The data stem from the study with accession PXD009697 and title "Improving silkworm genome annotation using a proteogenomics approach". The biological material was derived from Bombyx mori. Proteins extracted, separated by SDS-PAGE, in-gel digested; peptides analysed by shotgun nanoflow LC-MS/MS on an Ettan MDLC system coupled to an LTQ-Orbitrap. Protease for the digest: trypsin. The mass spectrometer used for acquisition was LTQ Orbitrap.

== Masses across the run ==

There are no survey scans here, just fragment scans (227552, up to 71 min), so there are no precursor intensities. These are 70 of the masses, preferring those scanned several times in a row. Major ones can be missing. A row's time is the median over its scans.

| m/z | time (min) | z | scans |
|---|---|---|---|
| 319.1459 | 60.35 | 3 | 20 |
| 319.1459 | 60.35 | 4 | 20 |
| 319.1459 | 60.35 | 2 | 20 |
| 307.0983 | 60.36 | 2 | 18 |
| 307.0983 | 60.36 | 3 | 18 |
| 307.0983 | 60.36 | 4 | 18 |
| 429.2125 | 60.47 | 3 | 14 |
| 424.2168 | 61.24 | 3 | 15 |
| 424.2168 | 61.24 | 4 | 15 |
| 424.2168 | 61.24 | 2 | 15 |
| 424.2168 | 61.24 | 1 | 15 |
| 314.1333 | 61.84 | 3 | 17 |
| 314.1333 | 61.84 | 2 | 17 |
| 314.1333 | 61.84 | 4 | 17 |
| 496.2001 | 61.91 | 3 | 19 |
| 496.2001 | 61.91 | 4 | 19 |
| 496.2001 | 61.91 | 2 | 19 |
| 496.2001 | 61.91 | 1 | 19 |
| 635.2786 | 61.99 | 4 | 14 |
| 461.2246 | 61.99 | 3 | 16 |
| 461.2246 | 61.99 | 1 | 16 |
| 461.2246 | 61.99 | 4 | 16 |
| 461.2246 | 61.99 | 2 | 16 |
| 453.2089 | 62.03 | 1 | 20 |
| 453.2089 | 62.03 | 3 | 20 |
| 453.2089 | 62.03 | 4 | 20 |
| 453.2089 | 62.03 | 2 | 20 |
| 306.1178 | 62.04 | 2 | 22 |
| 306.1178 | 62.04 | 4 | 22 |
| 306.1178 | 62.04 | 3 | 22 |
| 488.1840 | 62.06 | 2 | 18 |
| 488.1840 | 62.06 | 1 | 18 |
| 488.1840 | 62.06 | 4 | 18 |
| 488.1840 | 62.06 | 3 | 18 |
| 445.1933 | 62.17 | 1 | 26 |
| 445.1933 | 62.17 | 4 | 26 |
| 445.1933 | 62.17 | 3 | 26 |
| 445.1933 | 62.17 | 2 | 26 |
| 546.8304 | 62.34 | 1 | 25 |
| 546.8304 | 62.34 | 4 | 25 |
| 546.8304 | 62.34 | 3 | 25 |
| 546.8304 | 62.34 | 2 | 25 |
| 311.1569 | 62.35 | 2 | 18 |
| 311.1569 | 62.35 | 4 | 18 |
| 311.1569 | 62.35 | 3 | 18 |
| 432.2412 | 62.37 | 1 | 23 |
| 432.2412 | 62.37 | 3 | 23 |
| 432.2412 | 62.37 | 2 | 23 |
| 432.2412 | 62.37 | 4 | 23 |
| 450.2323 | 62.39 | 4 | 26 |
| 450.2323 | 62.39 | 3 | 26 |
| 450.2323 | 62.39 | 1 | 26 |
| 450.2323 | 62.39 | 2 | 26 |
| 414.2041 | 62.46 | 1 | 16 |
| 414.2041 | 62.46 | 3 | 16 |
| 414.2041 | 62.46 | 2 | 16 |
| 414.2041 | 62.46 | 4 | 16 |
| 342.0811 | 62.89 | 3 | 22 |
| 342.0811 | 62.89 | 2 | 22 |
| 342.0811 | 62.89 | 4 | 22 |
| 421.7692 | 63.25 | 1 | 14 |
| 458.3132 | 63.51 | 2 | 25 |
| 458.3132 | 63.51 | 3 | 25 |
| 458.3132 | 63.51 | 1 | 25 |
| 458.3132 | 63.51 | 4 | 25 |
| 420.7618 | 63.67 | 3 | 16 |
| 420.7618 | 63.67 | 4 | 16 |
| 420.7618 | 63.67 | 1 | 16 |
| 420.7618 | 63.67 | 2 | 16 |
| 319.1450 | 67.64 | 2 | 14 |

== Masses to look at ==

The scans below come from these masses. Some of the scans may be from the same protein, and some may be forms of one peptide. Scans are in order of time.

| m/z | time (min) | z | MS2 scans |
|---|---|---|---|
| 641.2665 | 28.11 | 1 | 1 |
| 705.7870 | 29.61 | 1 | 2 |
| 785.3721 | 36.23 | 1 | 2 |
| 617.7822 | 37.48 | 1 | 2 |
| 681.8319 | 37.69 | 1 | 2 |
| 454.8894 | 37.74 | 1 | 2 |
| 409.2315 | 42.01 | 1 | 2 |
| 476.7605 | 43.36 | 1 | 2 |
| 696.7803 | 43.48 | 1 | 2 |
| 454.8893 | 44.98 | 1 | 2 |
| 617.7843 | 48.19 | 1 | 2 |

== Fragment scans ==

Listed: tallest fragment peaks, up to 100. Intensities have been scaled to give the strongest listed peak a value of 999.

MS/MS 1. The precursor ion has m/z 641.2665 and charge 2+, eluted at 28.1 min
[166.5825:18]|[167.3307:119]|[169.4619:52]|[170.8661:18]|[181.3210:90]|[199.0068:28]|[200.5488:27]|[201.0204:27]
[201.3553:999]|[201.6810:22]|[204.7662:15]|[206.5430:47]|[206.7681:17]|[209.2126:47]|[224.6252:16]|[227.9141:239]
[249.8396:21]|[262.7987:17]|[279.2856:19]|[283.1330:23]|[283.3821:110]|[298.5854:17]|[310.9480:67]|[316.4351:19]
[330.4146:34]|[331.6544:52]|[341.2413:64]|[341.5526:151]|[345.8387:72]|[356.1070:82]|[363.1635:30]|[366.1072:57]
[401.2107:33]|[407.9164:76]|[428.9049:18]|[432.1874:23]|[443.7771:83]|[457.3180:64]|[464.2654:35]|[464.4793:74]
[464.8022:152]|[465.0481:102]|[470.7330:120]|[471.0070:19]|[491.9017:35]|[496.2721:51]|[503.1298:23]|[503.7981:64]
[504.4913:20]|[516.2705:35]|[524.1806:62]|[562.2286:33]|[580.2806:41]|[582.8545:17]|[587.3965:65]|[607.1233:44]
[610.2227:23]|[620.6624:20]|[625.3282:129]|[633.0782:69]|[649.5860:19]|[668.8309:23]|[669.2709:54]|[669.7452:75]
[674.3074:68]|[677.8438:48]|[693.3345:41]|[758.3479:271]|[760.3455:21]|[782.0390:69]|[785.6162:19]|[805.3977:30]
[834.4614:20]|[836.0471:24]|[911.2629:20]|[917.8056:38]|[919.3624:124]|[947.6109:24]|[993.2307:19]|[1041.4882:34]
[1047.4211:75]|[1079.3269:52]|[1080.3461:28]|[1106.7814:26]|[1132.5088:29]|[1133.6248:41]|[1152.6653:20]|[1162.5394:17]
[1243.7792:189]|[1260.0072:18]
Sequences that fit:
* YAGAC[+58.0055]PVC[+58.0055]PER [low, 45%]
From: Odorant binding protein (A0A8R1WJM8), if the peptide is right
Annotation:
758.3479,y6
919.3624,y7
1047.4211,y9
524.1806,b5
401.2107,y3
562.2286,y4
363.1635,b4

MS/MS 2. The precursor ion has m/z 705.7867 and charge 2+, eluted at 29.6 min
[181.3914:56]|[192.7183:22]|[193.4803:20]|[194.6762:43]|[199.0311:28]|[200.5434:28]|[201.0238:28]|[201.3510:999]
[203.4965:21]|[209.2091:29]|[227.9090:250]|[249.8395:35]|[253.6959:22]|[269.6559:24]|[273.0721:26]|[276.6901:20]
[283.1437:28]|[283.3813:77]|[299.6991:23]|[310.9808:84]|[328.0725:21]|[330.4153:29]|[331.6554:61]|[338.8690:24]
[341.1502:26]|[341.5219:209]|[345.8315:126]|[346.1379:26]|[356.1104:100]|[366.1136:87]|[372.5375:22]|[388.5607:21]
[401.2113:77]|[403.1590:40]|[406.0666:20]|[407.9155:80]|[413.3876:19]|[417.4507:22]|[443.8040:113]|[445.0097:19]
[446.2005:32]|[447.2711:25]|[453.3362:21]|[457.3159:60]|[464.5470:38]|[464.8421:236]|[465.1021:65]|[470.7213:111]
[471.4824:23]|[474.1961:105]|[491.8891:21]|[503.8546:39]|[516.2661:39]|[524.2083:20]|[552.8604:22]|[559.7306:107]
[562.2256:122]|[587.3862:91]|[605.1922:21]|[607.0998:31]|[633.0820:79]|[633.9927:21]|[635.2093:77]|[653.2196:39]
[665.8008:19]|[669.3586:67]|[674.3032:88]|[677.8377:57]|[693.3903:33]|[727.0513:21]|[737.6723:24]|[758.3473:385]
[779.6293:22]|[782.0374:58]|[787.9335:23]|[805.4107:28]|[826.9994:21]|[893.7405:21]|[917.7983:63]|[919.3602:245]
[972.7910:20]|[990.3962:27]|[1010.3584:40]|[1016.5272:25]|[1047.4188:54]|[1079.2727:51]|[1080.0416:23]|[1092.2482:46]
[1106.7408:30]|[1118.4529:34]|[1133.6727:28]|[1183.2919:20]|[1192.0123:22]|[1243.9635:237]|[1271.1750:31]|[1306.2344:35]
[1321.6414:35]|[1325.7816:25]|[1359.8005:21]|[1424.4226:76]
Sequences that fit:
* Q[+0.9840]YAGAC[+58.0055]PVC[+58.0055]PER [medium, 75%]
From: Odorant binding protein (A0A8R1WJM8), if the peptide is right
Annotation:
758.3473,y6
919.3602,y7
562.2256,y4
559.7306,y10^2
474.1961,b5-18
401.2113,y3
635.2093,b6-18
1047.4188,y9
403.1590,b4-18
1010.3584,b9
653.2196,b6
1118.4529,y10
990.3962,y8
346.1379,b3-18
524.2083,y9^2

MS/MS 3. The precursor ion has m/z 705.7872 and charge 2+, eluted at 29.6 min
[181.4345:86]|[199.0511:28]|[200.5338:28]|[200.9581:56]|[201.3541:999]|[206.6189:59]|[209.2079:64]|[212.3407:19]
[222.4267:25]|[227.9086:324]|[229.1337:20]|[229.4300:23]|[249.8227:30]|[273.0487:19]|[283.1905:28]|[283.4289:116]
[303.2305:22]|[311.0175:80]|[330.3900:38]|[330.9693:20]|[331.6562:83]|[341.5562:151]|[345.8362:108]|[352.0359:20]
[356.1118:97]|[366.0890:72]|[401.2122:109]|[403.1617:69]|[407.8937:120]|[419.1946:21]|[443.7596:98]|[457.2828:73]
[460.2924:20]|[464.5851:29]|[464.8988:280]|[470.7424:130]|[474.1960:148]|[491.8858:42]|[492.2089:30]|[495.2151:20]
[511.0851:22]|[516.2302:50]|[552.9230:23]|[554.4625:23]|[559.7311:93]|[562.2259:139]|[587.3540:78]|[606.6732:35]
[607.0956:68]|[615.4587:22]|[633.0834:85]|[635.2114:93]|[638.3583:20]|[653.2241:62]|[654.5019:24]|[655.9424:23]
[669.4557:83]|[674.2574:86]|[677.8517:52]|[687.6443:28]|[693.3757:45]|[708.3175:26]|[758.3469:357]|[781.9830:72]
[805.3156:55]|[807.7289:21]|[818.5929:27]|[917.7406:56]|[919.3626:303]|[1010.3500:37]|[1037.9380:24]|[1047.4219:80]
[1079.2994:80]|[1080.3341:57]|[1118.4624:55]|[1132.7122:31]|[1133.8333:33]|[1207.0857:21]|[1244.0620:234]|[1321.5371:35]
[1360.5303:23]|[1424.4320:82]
Sequences that fit:
* Q[+0.9840]YAGAC[+58.0055]PVC[+58.0055]PER [medium, 70%]
From: Odorant binding protein (A0A8R1WJM8), if the peptide is right
Annotation:
758.3469,y6
919.3626,y7
474.1960,b5-18
562.2259,y4
401.2122,y3
635.2114,b6-18
559.7311,y10^2
1047.4219,y9
403.1617,b4-18
653.2241,b6
1118.4624,y10
1010.3500,b9
492.2089,b5

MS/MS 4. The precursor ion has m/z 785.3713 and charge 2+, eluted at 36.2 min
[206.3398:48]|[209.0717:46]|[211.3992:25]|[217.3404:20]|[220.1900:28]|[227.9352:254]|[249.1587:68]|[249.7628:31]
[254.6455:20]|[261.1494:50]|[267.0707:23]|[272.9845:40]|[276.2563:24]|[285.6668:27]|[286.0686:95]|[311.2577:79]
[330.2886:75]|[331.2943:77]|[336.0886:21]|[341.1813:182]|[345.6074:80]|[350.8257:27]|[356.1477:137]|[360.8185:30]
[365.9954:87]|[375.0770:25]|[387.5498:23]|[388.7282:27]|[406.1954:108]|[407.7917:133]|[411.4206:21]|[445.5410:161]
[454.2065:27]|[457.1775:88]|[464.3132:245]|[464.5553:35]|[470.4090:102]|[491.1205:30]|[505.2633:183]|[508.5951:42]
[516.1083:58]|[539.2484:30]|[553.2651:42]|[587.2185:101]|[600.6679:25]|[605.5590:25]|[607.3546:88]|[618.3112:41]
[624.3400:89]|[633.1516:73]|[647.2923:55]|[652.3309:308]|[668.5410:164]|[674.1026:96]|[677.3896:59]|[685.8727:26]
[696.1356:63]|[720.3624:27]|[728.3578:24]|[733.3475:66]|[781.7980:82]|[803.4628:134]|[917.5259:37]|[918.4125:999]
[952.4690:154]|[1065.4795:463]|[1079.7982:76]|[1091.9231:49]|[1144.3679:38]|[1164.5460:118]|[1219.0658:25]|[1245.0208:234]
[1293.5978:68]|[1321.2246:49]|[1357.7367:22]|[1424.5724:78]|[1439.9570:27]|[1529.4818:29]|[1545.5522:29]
Sequences that fit:
* YIEVFPSDSEEVR [fairly high, 90%]
From: RRM domain-containing protein (A0A8R2LUW9)
Annotation:
918.4125,y8
1065.4795,y9
652.3309,b5
505.2633,b4
1164.5460,y10
406.1954,b3
624.3400,a5
249.1587,a2
1293.5978,y11
647.2923,y11^2

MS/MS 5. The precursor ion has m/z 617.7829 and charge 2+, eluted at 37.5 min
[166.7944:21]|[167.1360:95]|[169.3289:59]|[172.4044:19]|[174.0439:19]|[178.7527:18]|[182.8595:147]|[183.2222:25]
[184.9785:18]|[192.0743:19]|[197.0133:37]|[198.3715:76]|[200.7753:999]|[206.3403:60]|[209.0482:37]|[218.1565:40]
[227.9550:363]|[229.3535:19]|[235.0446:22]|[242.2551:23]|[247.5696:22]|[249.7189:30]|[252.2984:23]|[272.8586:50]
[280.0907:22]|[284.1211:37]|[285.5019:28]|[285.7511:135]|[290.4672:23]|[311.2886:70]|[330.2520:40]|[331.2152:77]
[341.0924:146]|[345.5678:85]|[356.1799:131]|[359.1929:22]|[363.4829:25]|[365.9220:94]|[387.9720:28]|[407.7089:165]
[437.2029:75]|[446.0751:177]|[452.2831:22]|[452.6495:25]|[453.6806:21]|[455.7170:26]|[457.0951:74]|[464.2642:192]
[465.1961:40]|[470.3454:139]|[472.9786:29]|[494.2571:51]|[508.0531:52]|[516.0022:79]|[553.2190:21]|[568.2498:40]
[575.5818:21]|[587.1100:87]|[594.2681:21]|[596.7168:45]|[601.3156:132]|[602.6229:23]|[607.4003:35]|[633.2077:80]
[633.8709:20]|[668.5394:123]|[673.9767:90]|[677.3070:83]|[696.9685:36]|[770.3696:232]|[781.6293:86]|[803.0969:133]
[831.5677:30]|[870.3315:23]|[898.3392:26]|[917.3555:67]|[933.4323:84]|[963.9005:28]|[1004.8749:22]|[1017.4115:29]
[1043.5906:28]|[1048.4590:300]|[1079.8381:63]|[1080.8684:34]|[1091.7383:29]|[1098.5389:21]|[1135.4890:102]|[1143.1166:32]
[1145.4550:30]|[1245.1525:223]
Sequences that fit:
* VSDYFEQ[+0.9840]FAK [medium, 80%]
From: Odorant binding protein (A0A8R1WJM8), if the peptide is right
Annotation:
1048.4590,y8
770.3696,y6
1135.4890,y9
933.4323,y7
437.2029,a4
494.2571,y4
465.1961,b4
568.2498,y9^2
284.1211,b3-18
1017.4115,b8

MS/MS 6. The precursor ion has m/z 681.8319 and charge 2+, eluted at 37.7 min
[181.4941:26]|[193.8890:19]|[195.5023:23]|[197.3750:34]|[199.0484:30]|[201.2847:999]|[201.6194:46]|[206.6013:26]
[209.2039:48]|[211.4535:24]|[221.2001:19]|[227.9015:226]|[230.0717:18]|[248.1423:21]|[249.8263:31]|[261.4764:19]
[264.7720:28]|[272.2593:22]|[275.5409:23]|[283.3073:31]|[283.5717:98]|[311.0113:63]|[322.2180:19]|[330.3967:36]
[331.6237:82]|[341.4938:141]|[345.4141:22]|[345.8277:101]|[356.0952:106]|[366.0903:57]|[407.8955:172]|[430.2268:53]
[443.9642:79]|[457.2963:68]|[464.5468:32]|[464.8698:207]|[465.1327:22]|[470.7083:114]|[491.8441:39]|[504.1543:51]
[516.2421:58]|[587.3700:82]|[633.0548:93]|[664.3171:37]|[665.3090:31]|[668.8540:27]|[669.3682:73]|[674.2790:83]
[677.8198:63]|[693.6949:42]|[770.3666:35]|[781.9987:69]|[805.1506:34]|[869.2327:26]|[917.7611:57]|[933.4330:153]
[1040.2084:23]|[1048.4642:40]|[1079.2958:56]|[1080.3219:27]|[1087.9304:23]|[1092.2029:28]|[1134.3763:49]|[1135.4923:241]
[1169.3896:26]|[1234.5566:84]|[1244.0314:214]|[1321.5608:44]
Sequences that fit:
* KVSDYFEQ[+0.9840]FAK [medium, 70%]
From: Odorant binding protein (A0A8R1WJM8), if the peptide is right
Annotation:
1135.4923,y9
933.4330,y7
1234.5566,y10
430.2268,b4
1048.4642,y8
770.3666,y6

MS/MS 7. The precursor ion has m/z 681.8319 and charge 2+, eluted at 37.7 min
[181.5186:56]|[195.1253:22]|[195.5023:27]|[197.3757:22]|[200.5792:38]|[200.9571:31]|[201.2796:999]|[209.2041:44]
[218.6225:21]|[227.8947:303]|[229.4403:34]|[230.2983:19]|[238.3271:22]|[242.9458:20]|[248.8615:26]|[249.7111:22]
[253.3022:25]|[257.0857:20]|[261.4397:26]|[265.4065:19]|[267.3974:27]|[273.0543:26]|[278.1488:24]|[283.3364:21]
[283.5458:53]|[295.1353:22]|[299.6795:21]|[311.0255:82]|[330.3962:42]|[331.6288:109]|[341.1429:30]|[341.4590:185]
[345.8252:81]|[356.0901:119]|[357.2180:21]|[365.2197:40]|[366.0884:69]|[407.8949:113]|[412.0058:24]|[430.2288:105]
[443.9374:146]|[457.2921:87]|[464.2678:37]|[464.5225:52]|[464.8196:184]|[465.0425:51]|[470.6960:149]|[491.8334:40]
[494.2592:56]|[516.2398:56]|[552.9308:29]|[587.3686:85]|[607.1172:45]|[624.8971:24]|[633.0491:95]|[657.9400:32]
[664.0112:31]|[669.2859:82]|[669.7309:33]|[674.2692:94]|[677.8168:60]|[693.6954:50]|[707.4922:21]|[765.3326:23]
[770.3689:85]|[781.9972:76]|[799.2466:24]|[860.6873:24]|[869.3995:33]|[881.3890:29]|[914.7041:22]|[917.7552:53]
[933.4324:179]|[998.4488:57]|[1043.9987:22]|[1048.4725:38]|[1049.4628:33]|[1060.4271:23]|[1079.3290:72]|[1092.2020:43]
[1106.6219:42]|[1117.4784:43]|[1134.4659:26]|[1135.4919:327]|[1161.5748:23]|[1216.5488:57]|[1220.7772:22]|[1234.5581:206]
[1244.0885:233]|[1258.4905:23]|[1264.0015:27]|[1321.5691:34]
Sequences that fit:
* KVSDYFEQ[+0.9840]FAK [high, 99%]
From: Odorant binding protein (A0A8R1WJM8)
Annotation:
1135.4919,y9
1234.5581,y10
933.4324,y7
430.2288,b4
770.3689,y6
1216.5488,b10
998.4488,b8
494.2592,y4
1117.4784,y9-18
365.2197,y3
869.3995,b7

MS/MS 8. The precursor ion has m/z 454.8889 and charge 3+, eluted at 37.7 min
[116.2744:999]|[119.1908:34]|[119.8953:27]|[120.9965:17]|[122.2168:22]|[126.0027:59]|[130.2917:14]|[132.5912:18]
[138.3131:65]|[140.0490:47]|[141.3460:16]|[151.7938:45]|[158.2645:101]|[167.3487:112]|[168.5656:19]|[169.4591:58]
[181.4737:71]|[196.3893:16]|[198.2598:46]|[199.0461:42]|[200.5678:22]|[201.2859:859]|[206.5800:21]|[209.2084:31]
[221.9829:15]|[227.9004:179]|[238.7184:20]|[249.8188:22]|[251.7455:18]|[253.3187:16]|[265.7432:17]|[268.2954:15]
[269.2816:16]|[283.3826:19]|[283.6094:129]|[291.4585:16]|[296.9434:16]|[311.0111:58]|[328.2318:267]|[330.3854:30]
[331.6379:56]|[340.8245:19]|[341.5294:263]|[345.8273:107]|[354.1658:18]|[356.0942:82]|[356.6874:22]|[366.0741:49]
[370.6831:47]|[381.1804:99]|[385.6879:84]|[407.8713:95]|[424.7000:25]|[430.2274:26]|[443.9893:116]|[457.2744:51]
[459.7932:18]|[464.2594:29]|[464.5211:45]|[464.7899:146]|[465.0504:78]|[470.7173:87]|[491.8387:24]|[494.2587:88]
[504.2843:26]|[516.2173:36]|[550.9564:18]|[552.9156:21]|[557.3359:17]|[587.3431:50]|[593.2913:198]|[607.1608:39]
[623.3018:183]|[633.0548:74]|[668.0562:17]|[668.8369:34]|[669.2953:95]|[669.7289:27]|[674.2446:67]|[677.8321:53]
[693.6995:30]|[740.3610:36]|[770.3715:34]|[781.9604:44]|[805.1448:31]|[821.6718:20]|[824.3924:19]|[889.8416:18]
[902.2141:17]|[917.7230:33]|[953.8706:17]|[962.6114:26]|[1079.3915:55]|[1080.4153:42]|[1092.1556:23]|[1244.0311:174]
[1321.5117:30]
Sequences that fit: unassigned

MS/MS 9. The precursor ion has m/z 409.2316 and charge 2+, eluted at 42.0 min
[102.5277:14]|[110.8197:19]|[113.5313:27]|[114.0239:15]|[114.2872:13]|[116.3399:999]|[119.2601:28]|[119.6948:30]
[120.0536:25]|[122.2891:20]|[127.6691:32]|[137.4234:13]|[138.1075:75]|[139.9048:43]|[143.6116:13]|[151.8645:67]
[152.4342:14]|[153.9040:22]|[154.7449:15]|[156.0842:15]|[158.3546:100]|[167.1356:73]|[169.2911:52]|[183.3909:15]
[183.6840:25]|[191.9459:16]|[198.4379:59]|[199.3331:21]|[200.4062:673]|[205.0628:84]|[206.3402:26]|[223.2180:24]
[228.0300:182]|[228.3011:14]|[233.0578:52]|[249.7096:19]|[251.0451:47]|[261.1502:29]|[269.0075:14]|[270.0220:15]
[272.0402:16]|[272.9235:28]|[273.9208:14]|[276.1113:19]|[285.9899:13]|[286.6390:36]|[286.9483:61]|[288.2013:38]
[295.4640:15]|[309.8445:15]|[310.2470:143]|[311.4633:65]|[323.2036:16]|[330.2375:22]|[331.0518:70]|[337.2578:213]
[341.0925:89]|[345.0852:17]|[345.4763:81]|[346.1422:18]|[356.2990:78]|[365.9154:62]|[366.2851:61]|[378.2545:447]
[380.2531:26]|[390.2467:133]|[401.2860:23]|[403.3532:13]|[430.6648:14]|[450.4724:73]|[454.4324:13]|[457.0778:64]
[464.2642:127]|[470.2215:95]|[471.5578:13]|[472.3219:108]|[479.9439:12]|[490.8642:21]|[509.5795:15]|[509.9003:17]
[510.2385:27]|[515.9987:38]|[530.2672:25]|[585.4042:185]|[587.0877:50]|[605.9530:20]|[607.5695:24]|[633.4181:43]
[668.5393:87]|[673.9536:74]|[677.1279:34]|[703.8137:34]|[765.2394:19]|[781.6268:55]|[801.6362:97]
Sequences that fit:
* AC[+58.0055]LALLR [very low, 25%]
From: Odorant binding protein (A0A8R1WJM8), if the peptide is right
Annotation:
585.4042,y5
472.3219,y4
205.0628,a2
233.0578,b2
288.2013,y2
530.2672,b5
401.2860,y3
346.1422,b3

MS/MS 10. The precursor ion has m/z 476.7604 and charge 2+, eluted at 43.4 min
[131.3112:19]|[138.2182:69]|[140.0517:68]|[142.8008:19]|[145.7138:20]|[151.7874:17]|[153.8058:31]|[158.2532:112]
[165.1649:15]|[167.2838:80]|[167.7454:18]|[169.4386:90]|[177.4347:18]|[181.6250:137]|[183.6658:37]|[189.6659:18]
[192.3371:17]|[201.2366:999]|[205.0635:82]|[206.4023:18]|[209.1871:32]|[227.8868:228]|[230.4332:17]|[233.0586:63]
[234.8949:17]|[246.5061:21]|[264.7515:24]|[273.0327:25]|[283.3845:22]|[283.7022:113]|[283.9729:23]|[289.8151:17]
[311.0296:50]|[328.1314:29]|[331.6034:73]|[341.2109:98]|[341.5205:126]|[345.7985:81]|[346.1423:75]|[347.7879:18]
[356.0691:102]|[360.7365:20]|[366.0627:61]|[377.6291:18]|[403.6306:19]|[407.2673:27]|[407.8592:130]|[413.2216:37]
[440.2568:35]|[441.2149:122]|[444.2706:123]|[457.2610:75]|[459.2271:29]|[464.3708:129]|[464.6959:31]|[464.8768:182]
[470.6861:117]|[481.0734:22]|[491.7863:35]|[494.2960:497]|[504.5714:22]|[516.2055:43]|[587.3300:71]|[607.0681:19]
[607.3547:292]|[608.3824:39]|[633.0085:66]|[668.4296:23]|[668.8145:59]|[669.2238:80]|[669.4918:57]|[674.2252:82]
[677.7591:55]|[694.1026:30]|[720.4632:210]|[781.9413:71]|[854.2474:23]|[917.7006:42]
Sequences that fit:
* C[+58.0055]ALISFIK [very low, 30%]
From: Odorant binding protein (A0A8R1WJM8), if the peptide is right
Annotation:
494.2960,y4
720.4632,y6
441.2149,b4-18
205.0635,a2
346.1423,b3
233.0586,b2
459.2271,b4
328.1314,b3-18
407.2673,y3
360.7365,y6^2

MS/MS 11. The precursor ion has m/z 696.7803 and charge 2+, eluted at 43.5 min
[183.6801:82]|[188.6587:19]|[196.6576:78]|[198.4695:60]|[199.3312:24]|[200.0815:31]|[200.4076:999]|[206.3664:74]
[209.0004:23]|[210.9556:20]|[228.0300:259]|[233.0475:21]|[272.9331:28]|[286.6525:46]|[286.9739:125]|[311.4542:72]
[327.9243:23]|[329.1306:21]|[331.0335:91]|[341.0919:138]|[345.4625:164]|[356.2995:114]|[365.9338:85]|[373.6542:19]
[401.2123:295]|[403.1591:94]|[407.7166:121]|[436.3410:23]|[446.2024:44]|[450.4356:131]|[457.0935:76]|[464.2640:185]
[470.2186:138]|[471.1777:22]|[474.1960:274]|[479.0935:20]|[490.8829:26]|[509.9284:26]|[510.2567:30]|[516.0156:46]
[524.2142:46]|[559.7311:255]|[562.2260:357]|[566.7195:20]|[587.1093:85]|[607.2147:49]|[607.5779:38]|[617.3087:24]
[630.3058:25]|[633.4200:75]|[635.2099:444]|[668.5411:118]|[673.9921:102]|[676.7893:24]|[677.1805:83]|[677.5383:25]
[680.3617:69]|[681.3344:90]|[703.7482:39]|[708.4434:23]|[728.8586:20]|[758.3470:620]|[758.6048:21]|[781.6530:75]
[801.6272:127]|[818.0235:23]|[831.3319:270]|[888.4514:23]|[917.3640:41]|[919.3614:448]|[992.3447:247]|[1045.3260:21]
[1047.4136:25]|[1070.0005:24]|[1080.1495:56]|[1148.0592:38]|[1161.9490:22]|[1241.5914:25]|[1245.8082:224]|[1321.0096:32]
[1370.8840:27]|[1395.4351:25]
Sequences that fit:
* [-17.0265]-QYAGAC[+58.0055]PVC[+58.0055]PER [fairly high, 90%]
From: Odorant binding protein (A0A8R1WJM8)
Annotation:
758.3470,y6
919.3614,y7
635.2099,b6
562.2260,y4
401.2123,y3
474.1960,b5
831.3319,b8
559.7311,y10^2
992.3447,b9
403.1591,b4
607.2147,a6
524.2142,y9^2
446.2024,a5
1047.4136,y9

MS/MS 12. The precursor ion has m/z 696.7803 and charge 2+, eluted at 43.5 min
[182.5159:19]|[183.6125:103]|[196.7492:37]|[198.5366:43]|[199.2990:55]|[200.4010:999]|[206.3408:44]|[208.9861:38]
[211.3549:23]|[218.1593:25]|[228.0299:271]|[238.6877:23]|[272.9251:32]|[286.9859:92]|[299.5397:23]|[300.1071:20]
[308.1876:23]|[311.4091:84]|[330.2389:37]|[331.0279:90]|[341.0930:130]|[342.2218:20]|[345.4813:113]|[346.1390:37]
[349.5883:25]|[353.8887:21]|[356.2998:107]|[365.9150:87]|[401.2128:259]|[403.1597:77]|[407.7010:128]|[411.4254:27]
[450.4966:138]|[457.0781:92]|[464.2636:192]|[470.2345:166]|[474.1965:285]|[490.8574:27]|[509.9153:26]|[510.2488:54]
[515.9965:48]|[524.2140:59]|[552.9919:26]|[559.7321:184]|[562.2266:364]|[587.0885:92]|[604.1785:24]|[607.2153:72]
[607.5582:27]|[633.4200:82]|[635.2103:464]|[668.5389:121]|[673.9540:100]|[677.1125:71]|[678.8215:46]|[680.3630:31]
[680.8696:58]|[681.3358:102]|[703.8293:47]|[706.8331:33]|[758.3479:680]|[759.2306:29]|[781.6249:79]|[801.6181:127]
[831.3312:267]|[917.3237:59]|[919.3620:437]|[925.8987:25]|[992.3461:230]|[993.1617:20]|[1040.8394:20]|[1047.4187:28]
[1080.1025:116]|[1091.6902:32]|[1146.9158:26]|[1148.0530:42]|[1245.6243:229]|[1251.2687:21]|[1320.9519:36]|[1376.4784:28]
The same precursor as scan 11 and at about the same time. Recurring here: scan 11's b9, y3, y4, y6, y7, y9, y9^2 and y10^2.
Sequences that fit:
* [-17.0265]-QYAGAC[+58.0055]PVC[+58.0055]PER [fairly high, 90%]
From: Odorant binding protein (A0A8R1WJM8)
Annotation:
758.3479,y6
635.2103,b6
919.3620,y7
562.2266,y4
474.1965,b5
831.3312,b8
401.2128,y3
992.3461,b9
559.7321,y10^2
403.1597,b4
607.2153,a6
524.2140,y9^2
346.1390,b3
1047.4187,y9

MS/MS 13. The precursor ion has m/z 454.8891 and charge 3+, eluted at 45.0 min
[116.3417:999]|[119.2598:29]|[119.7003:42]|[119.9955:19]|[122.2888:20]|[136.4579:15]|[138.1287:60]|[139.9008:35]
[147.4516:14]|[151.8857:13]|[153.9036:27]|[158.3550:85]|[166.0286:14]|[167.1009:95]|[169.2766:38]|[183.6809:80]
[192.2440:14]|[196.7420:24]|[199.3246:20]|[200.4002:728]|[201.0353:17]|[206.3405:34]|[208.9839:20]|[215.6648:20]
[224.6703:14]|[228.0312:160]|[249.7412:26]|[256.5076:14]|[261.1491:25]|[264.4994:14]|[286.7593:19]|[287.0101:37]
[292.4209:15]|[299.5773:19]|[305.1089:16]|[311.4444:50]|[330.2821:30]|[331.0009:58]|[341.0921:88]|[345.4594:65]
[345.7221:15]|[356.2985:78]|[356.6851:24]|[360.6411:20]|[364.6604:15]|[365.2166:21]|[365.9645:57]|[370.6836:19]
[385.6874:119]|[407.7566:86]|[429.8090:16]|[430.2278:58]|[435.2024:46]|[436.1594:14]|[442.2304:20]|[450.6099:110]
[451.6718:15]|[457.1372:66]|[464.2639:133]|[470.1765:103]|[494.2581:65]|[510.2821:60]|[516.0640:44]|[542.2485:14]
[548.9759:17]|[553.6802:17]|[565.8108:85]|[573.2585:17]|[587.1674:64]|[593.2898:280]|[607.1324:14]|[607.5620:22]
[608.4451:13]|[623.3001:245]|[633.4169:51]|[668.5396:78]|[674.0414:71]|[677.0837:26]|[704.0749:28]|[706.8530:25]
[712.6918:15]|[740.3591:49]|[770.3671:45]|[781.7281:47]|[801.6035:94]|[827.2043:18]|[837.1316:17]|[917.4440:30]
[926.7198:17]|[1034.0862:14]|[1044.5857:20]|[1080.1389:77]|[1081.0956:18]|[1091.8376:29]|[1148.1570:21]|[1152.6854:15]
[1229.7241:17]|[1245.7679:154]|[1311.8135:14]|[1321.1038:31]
Same neutral mass as scan 7, in a different charge state, but 7 min later. The peaks in common include scan 7's b4, y3, y4 and y6.
Sequences that fit:
* KVSDYFEQ[+0.9840]FAK [high, 98%]
From: Odorant binding protein (A0A8R1WJM8)
Annotation:
593.2898,b5
623.3001,y5
385.6874,y6^2
494.2581,y4
430.2278,b4
740.3591,b6
435.2024,b7^2
770.3671,y6
365.2166,y3
370.6836,b6^2
573.2585,b9^2

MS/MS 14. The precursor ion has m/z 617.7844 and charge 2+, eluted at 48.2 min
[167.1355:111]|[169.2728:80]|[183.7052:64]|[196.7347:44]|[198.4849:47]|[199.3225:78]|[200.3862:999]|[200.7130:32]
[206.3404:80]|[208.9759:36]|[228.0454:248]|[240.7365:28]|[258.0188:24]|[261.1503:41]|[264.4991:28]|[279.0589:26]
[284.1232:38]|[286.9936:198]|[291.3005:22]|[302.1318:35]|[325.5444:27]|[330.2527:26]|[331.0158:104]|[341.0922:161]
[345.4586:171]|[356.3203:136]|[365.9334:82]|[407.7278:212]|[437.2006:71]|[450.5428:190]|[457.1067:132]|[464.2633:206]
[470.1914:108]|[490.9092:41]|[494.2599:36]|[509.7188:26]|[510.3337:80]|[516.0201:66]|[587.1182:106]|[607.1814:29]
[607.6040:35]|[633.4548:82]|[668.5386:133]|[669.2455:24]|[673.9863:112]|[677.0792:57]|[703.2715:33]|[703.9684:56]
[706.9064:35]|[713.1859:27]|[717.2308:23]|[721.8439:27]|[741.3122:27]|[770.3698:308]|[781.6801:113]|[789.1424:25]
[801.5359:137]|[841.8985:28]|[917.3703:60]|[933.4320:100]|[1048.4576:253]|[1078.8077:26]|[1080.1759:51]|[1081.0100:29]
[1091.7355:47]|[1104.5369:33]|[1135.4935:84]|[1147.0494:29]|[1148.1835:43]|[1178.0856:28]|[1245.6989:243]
Relative to scan 13, this peptide measures about 128.09 Da lighter. The peaks in common include that scan's y4 and y6. Moved by the same mass: scan 13's b4 to 302.1318 (b3 here).
Sequences that fit:
* VSDYFEQ[+0.9840]FAK [medium, 80%]
From: Odorant binding protein (A0A8R1WJM8), if the peptide is right
Annotation:
770.3698,y6
1048.4576,y8
933.4320,y7
1135.4935,y9
284.1232,b3-18
494.2599,y4
302.1318,b3
741.3122,b6

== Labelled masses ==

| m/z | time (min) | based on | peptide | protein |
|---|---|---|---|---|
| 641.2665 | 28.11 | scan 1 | YAGAC[+58.0055]PVC[+58.0055]PER (only a guess) | Odorant binding protein (A0A8R1WJM8), if the peptide is right |
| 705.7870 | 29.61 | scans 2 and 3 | Q[+0.9840]YAGAC[+58.0055]PVC[+58.0055]PER (uncertain) | Odorant binding protein (A0A8R1WJM8), if the peptide is right |
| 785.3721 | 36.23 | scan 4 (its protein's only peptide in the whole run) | YIEVFPSDSEEVR | RRM domain-containing protein (A0A8R2LUW9) (rests on one peptide) |
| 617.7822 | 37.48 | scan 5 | VSDYFEQ[+0.9840]FAK (uncertain) | Odorant binding protein (A0A8R1WJM8), if the peptide is right |
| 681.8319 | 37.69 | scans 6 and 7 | KVSDYFEQ[+0.9840]FAK | Odorant binding protein (A0A8R1WJM8) |
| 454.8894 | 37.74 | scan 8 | not assigned | - |
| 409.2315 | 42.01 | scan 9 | AC[+58.0055]LALLR (only a guess) | Odorant binding protein (A0A8R1WJM8), if the peptide is right |
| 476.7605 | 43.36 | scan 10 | C[+58.0055]ALISFIK (only a guess) | Odorant binding protein (A0A8R1WJM8), if the peptide is right |
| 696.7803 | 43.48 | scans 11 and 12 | [-17.0265]-QYAGAC[+58.0055]PVC[+58.0055]PER | Odorant binding protein (A0A8R1WJM8) |
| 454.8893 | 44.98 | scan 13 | KVSDYFEQ[+0.9840]FAK | Odorant binding protein (A0A8R1WJM8) |
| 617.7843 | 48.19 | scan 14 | VSDYFEQ[+0.9840]FAK (uncertain) | Odorant binding protein (A0A8R1WJM8), if the peptide is right |

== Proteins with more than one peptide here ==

- Scans 7, 11, 12 and 13: 2 peptides of Odorant binding protein (A0A8R1WJM8). These scans cover residues 81-91 and 154-165 of its 186 residues. Scans 1, 2, 3, 5, 6, 9, 10 and 14 may belong here too.